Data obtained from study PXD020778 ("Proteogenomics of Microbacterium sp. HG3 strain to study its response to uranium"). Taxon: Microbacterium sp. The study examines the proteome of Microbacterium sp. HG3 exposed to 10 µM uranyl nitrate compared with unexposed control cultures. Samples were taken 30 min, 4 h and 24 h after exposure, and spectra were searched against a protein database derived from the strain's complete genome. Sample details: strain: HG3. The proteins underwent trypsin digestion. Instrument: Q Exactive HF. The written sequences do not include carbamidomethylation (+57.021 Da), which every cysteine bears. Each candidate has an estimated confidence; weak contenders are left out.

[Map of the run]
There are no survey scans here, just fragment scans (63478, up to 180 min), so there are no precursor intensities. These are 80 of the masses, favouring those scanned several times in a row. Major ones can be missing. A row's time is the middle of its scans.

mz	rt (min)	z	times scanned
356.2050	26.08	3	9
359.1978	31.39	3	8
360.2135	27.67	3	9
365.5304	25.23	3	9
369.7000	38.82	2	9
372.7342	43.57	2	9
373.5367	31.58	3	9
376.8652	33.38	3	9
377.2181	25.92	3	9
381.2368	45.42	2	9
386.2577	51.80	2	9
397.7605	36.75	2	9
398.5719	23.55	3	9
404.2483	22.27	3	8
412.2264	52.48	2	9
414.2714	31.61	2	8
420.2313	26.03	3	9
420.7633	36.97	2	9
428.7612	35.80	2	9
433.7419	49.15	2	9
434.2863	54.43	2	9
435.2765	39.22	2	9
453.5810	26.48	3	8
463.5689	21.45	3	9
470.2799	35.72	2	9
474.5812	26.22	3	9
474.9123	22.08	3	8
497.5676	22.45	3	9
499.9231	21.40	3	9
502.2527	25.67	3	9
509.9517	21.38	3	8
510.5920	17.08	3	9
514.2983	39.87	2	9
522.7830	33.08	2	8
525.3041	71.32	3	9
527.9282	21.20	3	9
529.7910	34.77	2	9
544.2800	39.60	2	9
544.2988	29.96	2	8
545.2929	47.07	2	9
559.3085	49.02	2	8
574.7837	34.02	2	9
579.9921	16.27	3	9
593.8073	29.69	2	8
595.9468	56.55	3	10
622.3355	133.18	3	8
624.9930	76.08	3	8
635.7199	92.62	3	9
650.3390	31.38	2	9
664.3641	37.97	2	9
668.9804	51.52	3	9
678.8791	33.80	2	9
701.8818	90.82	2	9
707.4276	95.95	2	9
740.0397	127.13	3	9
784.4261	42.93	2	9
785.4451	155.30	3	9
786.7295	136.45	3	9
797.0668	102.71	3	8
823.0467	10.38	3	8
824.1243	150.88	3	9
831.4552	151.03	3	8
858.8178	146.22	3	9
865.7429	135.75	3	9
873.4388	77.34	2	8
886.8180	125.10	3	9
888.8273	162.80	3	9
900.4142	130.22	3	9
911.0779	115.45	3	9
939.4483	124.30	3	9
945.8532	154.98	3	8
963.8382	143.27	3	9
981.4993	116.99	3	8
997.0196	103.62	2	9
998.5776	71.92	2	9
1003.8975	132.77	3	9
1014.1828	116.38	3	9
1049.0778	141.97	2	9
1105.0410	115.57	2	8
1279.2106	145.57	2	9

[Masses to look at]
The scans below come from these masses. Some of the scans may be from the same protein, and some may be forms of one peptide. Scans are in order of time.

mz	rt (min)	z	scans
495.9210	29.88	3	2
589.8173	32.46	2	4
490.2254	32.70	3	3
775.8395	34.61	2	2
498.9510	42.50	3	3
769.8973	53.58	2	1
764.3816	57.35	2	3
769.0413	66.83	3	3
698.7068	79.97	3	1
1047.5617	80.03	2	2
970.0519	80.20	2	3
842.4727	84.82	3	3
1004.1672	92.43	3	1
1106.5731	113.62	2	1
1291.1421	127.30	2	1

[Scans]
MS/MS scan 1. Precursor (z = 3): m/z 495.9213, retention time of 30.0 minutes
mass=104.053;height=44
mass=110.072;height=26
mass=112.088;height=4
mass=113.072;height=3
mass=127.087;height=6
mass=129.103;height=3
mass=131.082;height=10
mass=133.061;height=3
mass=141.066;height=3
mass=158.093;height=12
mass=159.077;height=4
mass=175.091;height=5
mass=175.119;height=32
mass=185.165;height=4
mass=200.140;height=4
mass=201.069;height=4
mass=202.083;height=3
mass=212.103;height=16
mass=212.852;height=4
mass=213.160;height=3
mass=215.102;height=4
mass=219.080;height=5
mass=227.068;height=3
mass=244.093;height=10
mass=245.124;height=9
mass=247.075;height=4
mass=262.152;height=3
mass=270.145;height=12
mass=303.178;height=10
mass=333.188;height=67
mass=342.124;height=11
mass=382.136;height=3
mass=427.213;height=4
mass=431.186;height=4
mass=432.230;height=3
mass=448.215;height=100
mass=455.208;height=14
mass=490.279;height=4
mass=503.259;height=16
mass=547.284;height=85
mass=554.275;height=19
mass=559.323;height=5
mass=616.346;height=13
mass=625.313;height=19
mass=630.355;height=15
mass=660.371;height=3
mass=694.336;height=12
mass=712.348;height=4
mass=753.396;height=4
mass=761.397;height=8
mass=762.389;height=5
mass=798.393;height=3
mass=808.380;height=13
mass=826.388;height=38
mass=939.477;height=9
Peak identities: {"175.119": "y1", "262.152": "y2", "333.188": "y3", "448.215": "y4", "547.284": "y5", "660.371": "y6", "342.124": "b3", "455.208": "b4", "554.275": "b5", "625.313": "b6", "712.348": "b7", "826.388": "b8", "939.477": "b9", "158.093": "y1-NH3", "245.124": "y2-NH3", "431.186": "y4-NH3", "141.066": "b2-CH4SO", "490.279": "b5-CH4SO", "694.336": "b7-H2O", "762.389": "b8-CH4SO", "808.380": "b8-H2O", "427.213": "a4", "798.393": "a8", "131.082": "int. AS-CO", "159.077": "int. AS", "185.165": "int. LV-CO", "202.083": "int. SN", "213.160": "int. LV", "215.102": "int. VD", "104.053": "Imm-M", "110.072": "Imm-H", "112.088": "Imm-R-NH3"}
Likeliest peptide: M[Oxidation]GHLVASNIVDASR
Reliability: firm

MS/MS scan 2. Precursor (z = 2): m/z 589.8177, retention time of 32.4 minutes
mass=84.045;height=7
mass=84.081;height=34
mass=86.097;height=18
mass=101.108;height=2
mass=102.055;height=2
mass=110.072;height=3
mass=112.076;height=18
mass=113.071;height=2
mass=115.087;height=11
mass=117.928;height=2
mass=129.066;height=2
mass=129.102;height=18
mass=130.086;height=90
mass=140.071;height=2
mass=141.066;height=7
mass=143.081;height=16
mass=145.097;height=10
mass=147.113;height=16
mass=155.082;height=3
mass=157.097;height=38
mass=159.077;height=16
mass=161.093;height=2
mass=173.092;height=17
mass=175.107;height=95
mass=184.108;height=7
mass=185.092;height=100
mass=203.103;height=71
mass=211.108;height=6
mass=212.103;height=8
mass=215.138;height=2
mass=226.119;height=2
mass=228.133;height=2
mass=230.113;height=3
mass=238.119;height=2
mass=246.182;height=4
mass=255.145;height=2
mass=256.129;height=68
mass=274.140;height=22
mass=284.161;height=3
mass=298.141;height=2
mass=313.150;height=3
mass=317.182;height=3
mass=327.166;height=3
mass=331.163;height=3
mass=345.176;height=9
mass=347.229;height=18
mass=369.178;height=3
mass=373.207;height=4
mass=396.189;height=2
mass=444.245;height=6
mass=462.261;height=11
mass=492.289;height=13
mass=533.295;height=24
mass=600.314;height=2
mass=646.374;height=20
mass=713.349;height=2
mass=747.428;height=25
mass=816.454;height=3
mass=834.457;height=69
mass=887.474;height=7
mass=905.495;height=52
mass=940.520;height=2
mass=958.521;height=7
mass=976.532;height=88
Peak identities: {"147.113": "y1", "246.182": "y2", "347.229": "y3", "462.261": "y4", "533.295": "y5", "646.374": "y6", "747.428": "y7", "834.457": "y8", "905.495": "y9", "976.532": "y10", "203.103": "b2", "274.140": "b3", "345.176": "b4", "129.102": "y1-H2O", "130.086": "y1-NH3", "444.245": "y4-H2O", "816.454": "y8-H2O", "958.521": "y10-H2O", "185.092": "b2-H2O", "256.129": "b3-H2O", "327.166": "b4-H2O", "175.107": "a2", "317.182": "a4", "115.087": "int. AA-CO", "141.066": "int. AS-H2O", "143.081": "int. AA", "145.097": "int. TA-CO", "155.082": "int. TA-H2O", "159.077": "int. AS", "173.092": "int. TA", "212.103": "int. AAS-H2O", "215.138": "int. TL", "230.113": "int. AAS", "331.163": "int. TAAS", "373.207": "int. ASTL", "84.081": "Imm-K-NH3", "86.097": "Imm-L/I", "101.108": "Imm-K"}
Likeliest peptide: TTAASTLADTVK
Reliability: firm

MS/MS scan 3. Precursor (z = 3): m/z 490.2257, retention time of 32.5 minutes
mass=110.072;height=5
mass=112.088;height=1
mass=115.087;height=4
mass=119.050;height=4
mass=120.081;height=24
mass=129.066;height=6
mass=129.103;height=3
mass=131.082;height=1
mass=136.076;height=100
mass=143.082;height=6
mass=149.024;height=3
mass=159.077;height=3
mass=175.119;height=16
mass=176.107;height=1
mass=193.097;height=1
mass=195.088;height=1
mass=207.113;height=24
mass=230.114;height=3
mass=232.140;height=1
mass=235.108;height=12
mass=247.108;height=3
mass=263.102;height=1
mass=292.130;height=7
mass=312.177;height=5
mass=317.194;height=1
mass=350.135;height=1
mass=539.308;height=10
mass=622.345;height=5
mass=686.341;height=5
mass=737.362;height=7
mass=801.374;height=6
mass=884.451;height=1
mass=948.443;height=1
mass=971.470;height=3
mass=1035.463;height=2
Peak identities: {"175.119": "y1", "312.177": "y2", "539.308": "y5", "686.341": "y6", "801.374": "y7", "948.443": "y8", "1035.463": "y9", "129.066": "b2", "292.130": "b3", "622.345": "y6-CH4SO", "971.470": "y9-CH4SO", "115.087": "int. AA-CO", "131.082": "int. AS-CO", "143.082": "int. AA", "159.077": "int. AS", "207.113": "int. AY-CO", "230.114": "int. AAS", "235.108": "int. AY", "263.102": "int. FD", "350.135": "int. SFD", "110.072": "Imm-H", "112.088": "Imm-R-NH3", "120.081": "Imm-F", "136.076": "Imm-Y"}
Likeliest peptide: GAYAASFDM[Oxidation]GGLHR
Reliability: firm

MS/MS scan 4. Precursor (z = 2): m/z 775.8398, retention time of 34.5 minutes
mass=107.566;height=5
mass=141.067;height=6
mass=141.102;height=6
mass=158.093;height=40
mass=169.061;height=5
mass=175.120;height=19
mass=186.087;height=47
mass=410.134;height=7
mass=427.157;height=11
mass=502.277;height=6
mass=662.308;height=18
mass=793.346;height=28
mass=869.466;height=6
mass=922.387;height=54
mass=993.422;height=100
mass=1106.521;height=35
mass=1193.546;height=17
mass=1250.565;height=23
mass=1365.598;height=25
Peak identities: {"175.120": "y1", "502.277": "y5", "662.308": "y6", "793.346": "y7", "922.387": "y8", "993.422": "y9", "1106.521": "y10", "1193.546": "y11", "1250.565": "y12", "1365.598": "y13", "186.087": "b2", "169.061": "b2-NH3", "427.157": "b5-H2O", "158.093": "a2"}
Likeliest peptide: NADGSIAEMCGNGVR
Reliability: firm

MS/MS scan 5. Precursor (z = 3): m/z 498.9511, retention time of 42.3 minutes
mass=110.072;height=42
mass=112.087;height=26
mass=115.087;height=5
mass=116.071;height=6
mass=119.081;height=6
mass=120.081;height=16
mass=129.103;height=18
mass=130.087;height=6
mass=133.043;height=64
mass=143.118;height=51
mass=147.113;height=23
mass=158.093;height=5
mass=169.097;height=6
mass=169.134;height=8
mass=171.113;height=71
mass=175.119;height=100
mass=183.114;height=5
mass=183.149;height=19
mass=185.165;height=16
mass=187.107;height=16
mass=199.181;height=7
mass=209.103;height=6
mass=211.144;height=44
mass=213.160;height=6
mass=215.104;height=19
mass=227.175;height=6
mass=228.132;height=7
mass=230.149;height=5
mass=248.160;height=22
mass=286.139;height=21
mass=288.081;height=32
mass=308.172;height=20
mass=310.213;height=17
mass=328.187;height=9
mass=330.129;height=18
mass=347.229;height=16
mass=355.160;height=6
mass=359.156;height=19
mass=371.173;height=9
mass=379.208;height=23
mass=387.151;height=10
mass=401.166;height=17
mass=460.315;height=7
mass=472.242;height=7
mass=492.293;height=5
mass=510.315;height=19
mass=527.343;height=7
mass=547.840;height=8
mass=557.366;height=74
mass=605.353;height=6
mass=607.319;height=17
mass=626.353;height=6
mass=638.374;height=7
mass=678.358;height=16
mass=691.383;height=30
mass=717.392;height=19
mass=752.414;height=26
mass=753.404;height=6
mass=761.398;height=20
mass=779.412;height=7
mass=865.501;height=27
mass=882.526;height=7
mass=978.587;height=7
Peak identities: {"175.119": "y1", "527.343": "y4", "882.526": "y7", "547.840": "y9++", "605.353": "y10++", "691.383": "y12++", "171.113": "b2", "286.139": "b3", "401.166": "b4", "158.093": "y1-NH3", "510.315": "y4-NH3", "638.374": "y5-NH3", "752.414": "y6-NH3", "865.501": "y7-NH3", "978.587": "y8-NH3", "143.118": "a2", "288.081": "int. GDD", "328.187": "int. DVL", "330.129": "int. DDV", "387.151": "int. GDDV", "112.087": "Imm-R-NH3"}
Likeliest peptide: LGDDVLLNQPVRR
Reliability: firm
Apparently also in the isolation window: GLHAIDATCPLVTK, charge 3, m/z 499.27; its peaks: y1 147.113, y2 248.160, b3 308.172, y3 347.229, b4 379.208, y4 460.315, b5 492.293, y5 557.366, b6 607.319, b7 678.358, y6 717.392

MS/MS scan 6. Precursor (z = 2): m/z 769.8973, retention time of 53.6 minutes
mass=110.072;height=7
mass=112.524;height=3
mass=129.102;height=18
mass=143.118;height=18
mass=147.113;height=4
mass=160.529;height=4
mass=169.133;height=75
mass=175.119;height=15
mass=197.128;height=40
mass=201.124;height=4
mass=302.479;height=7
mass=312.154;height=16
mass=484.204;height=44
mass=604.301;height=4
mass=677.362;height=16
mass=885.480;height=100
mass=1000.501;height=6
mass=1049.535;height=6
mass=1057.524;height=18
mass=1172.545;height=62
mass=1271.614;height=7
Peak identities: {"175.119": "y1", "604.301": "y6", "885.480": "y9", "1000.501": "y10", "1057.524": "y11", "1172.545": "y12", "1271.614": "y13", "143.118": "a2", "169.133": "int. PV-CO", "197.128": "int. PV", "201.124": "int. LS", "312.154": "int. PVD", "484.204": "int. PVDGD"}
Likeliest peptide: GIPVDGDPALSAAAER
Reliability: good

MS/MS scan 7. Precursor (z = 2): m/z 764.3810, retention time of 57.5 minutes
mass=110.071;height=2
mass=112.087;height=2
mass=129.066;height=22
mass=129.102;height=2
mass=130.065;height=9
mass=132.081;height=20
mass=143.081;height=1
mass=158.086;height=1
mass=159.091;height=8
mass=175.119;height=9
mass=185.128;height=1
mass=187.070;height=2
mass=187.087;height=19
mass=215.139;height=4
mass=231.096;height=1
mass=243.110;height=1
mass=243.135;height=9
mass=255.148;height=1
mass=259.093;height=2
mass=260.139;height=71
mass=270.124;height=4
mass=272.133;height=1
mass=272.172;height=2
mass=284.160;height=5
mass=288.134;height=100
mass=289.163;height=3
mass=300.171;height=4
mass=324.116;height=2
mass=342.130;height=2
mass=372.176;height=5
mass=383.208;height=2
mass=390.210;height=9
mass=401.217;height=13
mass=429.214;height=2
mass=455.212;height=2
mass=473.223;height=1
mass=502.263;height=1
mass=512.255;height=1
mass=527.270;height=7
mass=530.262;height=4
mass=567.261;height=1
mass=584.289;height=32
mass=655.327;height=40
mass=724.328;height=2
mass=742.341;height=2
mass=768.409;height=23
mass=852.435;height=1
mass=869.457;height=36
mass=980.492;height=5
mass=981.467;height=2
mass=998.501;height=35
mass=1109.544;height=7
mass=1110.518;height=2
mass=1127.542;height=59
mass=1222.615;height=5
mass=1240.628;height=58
Peak identities: {"175.119": "y1", "289.163": "y2", "390.210": "y3", "527.270": "y4", "584.289": "y5", "655.327": "y6", "768.409": "y7", "869.457": "y8", "998.501": "y9", "1127.542": "y10", "1240.628": "y11", "288.134": "b2", "401.217": "b3", "530.262": "b4", "272.133": "y2-NH3", "567.261": "y5-NH3", "852.435": "y8-NH3", "980.492": "y9-H2O", "981.467": "y9-NH3", "1110.518": "y10-NH3", "1222.615": "y11-H2O", "270.124": "b2-H2O", "383.208": "b3-H2O", "512.255": "b4-H2O", "742.341": "b6-H2O", "260.139": "a2", "502.263": "a4", "129.066": "int. AG", "185.128": "int. LA", "215.139": "int. TL", "231.096": "int. ET", "243.135": "int. LE", "259.093": "int. EE", "300.171": "int. WL", "372.176": "int. LEE", "429.214": "int. WLE", "473.223": "int. LEET", "110.071": "Imm-H", "112.087": "Imm-R-NH3", "159.091": "Imm-W"}
Likeliest peptide: TWLEETLAGHTNR
Reliability: firm

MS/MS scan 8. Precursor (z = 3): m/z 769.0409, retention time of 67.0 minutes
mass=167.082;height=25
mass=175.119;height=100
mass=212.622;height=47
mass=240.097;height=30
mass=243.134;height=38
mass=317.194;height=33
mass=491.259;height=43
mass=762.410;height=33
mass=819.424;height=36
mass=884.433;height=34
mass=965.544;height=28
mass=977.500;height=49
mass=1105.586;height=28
Peak identities: {"175.119": "y1", "491.259": "y5", "762.410": "y8", "819.424": "y9", "977.500": "y11"}
Likeliest peptide: DTDGEVTHFVAGVGTGGTITGTGR
Reliability: tentative

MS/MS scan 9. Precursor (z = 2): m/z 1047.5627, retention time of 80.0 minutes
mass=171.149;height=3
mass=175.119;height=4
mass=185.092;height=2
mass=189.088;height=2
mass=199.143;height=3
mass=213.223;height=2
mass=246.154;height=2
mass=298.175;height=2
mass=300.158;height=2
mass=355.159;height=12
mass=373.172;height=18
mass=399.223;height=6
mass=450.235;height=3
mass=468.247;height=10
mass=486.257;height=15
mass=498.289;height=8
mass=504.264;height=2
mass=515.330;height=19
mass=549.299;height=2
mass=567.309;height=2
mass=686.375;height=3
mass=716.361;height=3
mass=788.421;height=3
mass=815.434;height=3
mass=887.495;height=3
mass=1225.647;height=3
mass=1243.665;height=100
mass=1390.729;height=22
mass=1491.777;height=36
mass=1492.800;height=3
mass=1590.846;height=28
Peak identities: {"175.119": "y1", "246.154": "y2", "515.330": "y5", "788.421": "y8", "887.495": "y9", "1243.665": "y13", "1390.729": "y14", "1491.777": "y15", "1590.846": "y16", "189.088": "b2", "504.264": "b5", "1225.647": "y13-H2O", "373.172": "b4-H2O", "486.257": "b5-H2O", "686.375": "b7-H2O"}
Likeliest peptide: STTTIVTFPTGTVTGDGVIAR
Reliability: firm

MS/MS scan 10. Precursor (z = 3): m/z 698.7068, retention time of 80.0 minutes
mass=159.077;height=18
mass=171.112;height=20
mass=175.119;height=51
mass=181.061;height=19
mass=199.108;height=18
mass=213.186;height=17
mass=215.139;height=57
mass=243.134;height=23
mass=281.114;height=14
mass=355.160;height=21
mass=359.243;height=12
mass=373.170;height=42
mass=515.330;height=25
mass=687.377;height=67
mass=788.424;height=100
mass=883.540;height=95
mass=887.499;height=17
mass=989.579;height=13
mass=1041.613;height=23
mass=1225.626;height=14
Same neutral mass as scan 9, in a different charge state and at about the same time. The peaks in common include that scan's y1, y5, y8 and y9.
Peak identities: {"175.119": "y1", "359.243": "y3", "515.330": "y5", "687.377": "y7", "788.424": "y8", "887.499": "y9", "373.170": "b4-H2O", "159.077": "int. TG", "171.112": "int. PT-CO", "199.108": "int. PT", "215.139": "int. TI"}
Likeliest peptide: STTTIVTFPTGTVTGDGVIAR
Reliability: good

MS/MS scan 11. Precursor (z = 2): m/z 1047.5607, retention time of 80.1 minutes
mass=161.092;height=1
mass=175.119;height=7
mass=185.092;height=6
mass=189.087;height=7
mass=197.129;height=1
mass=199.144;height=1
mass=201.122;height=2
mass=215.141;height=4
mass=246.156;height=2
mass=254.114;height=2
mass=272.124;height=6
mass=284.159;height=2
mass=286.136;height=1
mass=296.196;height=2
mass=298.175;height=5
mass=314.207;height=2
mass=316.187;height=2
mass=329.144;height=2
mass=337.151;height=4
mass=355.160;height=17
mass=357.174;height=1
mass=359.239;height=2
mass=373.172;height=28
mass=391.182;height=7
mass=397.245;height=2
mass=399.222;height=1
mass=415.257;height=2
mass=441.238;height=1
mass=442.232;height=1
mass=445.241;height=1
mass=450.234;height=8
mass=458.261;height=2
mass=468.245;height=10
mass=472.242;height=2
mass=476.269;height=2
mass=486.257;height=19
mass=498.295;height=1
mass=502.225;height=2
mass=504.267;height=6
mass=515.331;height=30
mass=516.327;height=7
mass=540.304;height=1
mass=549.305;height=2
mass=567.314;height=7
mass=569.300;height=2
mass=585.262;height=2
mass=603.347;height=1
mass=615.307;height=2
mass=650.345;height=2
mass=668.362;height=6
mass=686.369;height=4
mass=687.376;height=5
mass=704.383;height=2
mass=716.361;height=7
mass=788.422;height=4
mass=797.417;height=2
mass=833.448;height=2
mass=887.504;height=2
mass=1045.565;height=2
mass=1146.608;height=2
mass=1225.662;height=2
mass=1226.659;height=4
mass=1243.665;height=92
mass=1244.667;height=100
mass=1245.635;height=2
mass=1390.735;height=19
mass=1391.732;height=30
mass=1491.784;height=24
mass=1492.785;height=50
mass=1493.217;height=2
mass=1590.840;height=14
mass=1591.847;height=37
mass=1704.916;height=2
Same precursor as scan 9 and at about the same time. Shared peaks include that scan's y2, y5, y8, y9, y13, y14, y15 and y16.
Peak identities: {"175.119": "y1", "246.156": "y2", "359.239": "y3", "515.331": "y5", "687.376": "y7", "788.422": "y8", "887.504": "y9", "1045.565": "y11", "1146.608": "y12", "1243.665": "y13", "1390.735": "y14", "1491.784": "y15", "1590.840": "y16", "189.087": "b2", "391.182": "b4", "504.267": "b5", "704.383": "b7", "1225.662": "y13-H2O", "272.124": "b3-H2O", "373.172": "b4-H2O", "486.257": "b5-H2O", "686.369": "b7-H2O", "833.448": "b8-H2O", "161.092": "a2", "476.269": "a5", "197.129": "int. TI-H2O", "201.122": "int. VT", "215.141": "int. TI", "296.196": "int. TIV-H2O", "298.175": "int. TTI-H2O", "314.207": "int. TIV", "316.187": "int. TTI", "329.144": "int. GDGV", "357.174": "int. PTGT", "415.257": "int. TTIV", "445.241": "int. VTFP", "1244.667": "y13 isotope", "1391.732": "y14 isotope"}
Likeliest peptide: STTTIVTFPTGTVTGDGVIAR
Reliability: firm

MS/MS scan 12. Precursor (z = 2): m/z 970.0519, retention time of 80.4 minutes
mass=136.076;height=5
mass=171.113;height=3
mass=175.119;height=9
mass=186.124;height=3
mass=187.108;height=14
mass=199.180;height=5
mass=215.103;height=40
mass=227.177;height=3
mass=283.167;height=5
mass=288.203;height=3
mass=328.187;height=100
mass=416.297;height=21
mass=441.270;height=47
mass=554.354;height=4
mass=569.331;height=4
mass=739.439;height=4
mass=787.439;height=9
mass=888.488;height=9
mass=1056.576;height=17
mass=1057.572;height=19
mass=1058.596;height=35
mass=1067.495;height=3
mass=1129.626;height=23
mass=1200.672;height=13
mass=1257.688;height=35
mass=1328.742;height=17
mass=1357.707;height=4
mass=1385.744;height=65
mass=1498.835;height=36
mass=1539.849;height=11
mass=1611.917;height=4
Peak identities: {"416.297": "y3", "787.439": "y7", "888.488": "y8", "1058.596": "y10", "1129.626": "y11", "1200.672": "y12", "1257.688": "y13", "1328.742": "y14", "1385.744": "y15", "1498.835": "y16", "1611.917": "y17", "215.103": "b2", "328.187": "b3", "441.270": "b4", "554.354": "b5", "739.439": "b8", "187.108": "a2", "171.113": "int. IG", "199.180": "int. LI-CO", "227.177": "int. LI"}
Likeliest peptide: DVLIIGAGAAGLTAANDLRK
Reliability: firm

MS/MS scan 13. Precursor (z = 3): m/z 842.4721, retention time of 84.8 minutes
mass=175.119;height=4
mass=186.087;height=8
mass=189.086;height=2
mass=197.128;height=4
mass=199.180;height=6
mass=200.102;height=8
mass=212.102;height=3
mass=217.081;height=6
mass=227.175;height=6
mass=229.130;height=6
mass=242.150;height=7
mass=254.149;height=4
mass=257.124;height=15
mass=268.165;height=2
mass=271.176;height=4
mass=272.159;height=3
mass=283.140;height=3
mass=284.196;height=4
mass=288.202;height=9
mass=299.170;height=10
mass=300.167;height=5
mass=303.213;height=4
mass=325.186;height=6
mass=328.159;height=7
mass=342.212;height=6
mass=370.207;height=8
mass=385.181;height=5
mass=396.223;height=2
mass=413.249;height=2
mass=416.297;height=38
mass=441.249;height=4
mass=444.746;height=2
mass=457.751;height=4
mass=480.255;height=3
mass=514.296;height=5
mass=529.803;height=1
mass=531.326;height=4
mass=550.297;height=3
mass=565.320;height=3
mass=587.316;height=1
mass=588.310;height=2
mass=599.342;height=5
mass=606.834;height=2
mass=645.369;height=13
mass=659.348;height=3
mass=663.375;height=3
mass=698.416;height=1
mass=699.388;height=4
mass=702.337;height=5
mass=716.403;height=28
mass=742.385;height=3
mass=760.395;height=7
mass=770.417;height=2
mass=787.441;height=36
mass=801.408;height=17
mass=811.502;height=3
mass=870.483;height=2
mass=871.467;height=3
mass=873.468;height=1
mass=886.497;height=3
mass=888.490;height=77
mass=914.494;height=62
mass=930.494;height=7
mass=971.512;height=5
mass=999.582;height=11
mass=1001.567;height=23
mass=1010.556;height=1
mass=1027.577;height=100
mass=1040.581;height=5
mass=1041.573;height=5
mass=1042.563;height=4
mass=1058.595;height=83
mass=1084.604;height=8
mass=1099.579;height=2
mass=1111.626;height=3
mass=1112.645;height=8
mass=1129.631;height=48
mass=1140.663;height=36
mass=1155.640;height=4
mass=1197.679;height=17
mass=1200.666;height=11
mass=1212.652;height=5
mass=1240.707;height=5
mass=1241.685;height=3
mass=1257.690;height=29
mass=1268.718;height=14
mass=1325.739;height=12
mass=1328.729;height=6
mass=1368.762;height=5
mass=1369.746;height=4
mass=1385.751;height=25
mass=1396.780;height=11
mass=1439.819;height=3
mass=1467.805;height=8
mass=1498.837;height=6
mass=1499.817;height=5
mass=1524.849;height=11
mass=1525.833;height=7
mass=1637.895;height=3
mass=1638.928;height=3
Against scan 12, this peptide measures about 586.31 Da heavier. The peaks in common include scan 12's y8, y10, y11, y12, y13, y14, y15 and y16. Moved by the same mass: scan 12's b2 to 801.408 (b7 here), b3 to 914.494 (b8 here), b4 to 1027.577 (b9 here), b5 to 1140.663 (b10 here), b8 to 1325.739 (b13 here).
Peak identities: {"303.213": "y2", "416.297": "y3", "531.326": "y4", "645.369": "y5", "716.403": "y6", "787.441": "y7", "888.490": "y8", "444.746": "y8++", "1001.567": "y9", "1058.595": "y10", "529.803": "y10++", "1129.631": "y11", "565.320": "y11++", "1200.666": "y12", "1257.690": "y13", "1328.729": "y14", "1385.751": "y15", "1498.837": "y16", "217.081": "b2", "587.316": "b5", "702.337": "b6", "801.408": "b7", "914.494": "b8", "457.751": "b8++", "1027.577": "b9", "514.296": "b9++", "1140.663": "b10", "1197.679": "b11", "599.342": "b11++", "1268.718": "b12", "1325.739": "b13", "663.375": "b13++", "1396.780": "b14", "1467.805": "b15", "1524.849": "b16", "770.417": "y7-NH3", "870.483": "y8-H2O", "871.467": "y8-NH3", "1040.581": "y10-H2O", "1041.573": "y10-NH3", "1111.626": "y11-H2O", "1010.556": "b9-NH3", "189.086": "a2", "886.497": "a8", "999.582": "a9", "1439.819": "a15", "186.087": "int. AN", "199.180": "int. LI-CO", "200.102": "int. AGA", "227.175": "int. LI", "242.150": "int. IGA", "254.149": "int. GLT-H2O", "257.124": "int. AAN", "272.159": "int. GLT", "284.196": "int. IIG", "299.170": "int. IGAG"}
Likeliest peptide: SEITRDVLIIGAGAAGLTAANDLRK
Reliability: firm

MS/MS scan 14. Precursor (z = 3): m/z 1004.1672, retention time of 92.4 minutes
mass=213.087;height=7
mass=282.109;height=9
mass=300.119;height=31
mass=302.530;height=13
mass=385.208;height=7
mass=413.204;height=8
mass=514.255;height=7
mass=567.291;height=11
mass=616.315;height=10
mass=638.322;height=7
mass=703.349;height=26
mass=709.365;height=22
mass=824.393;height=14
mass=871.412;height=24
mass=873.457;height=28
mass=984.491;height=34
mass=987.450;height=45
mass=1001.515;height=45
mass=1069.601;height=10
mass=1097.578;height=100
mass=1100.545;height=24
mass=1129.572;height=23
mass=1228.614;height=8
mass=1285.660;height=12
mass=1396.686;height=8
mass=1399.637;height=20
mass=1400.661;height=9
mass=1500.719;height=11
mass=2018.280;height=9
Peak identities: {"567.291": "y5", "638.322": "y6", "709.365": "y7", "824.393": "y8", "987.450": "y9", "1100.545": "y10", "1228.614": "y11", "1399.637": "y13", "1500.719": "y14", "871.412": "b7", "984.491": "b8", "1097.578": "b9", "1396.686": "b12", "213.087": "int. PD", "282.109": "int. PSD-H2O", "300.119": "int. PSD", "413.204": "int. LPSD", "514.255": "int. PSDIT"}
Likeliest peptide: RIQCTPDLLPSDITGNQIYDAATGSFR as its M+1 isotope
Reliability: good

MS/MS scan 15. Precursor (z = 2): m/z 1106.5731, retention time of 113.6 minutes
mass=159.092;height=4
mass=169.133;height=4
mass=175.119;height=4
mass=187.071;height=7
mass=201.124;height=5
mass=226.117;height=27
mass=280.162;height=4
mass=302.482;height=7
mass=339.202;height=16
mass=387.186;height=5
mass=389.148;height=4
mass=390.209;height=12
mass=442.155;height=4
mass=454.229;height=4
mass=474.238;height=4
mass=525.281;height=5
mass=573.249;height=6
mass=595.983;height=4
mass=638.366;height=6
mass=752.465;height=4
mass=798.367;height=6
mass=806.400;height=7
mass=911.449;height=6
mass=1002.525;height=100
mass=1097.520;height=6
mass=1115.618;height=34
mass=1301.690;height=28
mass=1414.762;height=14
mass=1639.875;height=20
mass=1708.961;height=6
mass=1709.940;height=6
Peak identities: {"390.209": "y3", "806.400": "y7", "1002.525": "y9", "1115.618": "y10", "1301.690": "y11", "1414.762": "y12", "1639.875": "y14", "201.124": "b2", "387.186": "b4", "573.249": "b6", "798.367": "b8", "911.449": "b9", "1097.520": "b10", "187.071": "int. AD", "226.117": "int. PQ", "339.202": "int. PQL", "454.229": "int. DPQL", "525.281": "int. PQLW", "638.366": "int. PQLWI", "159.092": "Imm-W"}
Likeliest peptide: LSADADPQLWIPVTDSLGWK
Reliability: good

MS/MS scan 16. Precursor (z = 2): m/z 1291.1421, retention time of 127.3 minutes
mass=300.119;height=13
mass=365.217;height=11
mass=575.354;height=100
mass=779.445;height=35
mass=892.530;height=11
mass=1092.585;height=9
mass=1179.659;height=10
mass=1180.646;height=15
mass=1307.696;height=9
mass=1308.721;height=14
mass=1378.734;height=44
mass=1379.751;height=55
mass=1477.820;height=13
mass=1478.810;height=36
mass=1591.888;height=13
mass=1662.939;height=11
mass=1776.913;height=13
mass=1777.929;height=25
Peak identities: {"365.217": "y3", "575.354": "y5", "779.445": "y7", "892.530": "y8", "1307.696": "y12", "1378.734": "y13", "1477.820": "y14", "300.119": "b3-H2O"}
Likeliest peptide: STEASDDVDALVAQSAEIGFPLFAK
Reliability: good

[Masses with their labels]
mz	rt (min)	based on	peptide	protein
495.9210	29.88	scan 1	M[Oxidation]GHLVASNIVDASR	FAD-dependent oxidoreductase (A0ACD4B479)
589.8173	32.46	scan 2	TTAASTLADTVK	Hypothetical MoxR-like ATPase (A0A4Y4B2X2)
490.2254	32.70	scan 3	GAYAASFDM[Oxidation]GGLHR	FAD-dependent oxidoreductase (A0ACD4B479)
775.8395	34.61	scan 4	NADGSIAEMCGNGVR	-
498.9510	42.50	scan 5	LGDDVLLNQPVRR	a variant or close relative of FAD-dependent oxidoreductase (A0ACD4B479)
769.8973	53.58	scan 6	GIPVDGDPALSAAAER	-
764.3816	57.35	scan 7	TWLEETLAGHTNR	-
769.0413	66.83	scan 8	DTDGEVTHFVAGVGTGGTITGTGR (uncertain)	Cystathionine beta-synthase (A0AAJ5V9X9), if the peptide is right
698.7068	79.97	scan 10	STTTIVTFPTGTVTGDGVIAR	-
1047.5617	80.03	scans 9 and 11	STTTIVTFPTGTVTGDGVIAR	-
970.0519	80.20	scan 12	DVLIIGAGAAGLTAANDLRK	FAD-dependent oxidoreductase (A0ACD4B479)
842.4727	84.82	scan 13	SEITRDVLIIGAGAAGLTAANDLRK	FAD-dependent oxidoreductase (A0ACD4B479)
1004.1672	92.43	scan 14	RIQCTPDLLPSDITGNQIYDAATGSFR as its M+1 isotope	Hypothetical MoxR-like ATPase (A0A4Y4B2X2)
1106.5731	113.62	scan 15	LSADADPQLWIPVTDSLGWK	-
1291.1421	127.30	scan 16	STEASDDVDALVAQSAEIGFPLFAK	-

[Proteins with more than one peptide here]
- Scans 1, 3, 5, 12 and 13: 5 peptides of FAD-dependent oxidoreductase (NMQ05_14310, A0ACD4B479, Microbacterium maritypicum) or of its close relatives.
- Scans 2 and 14: 2 peptides of Hypothetical MoxR-like ATPase (MLI01_00740, A0A4Y4B2X2, Microbacterium maritypicum). These scans cover residues 91-102 and 107-133 of its 362 residues.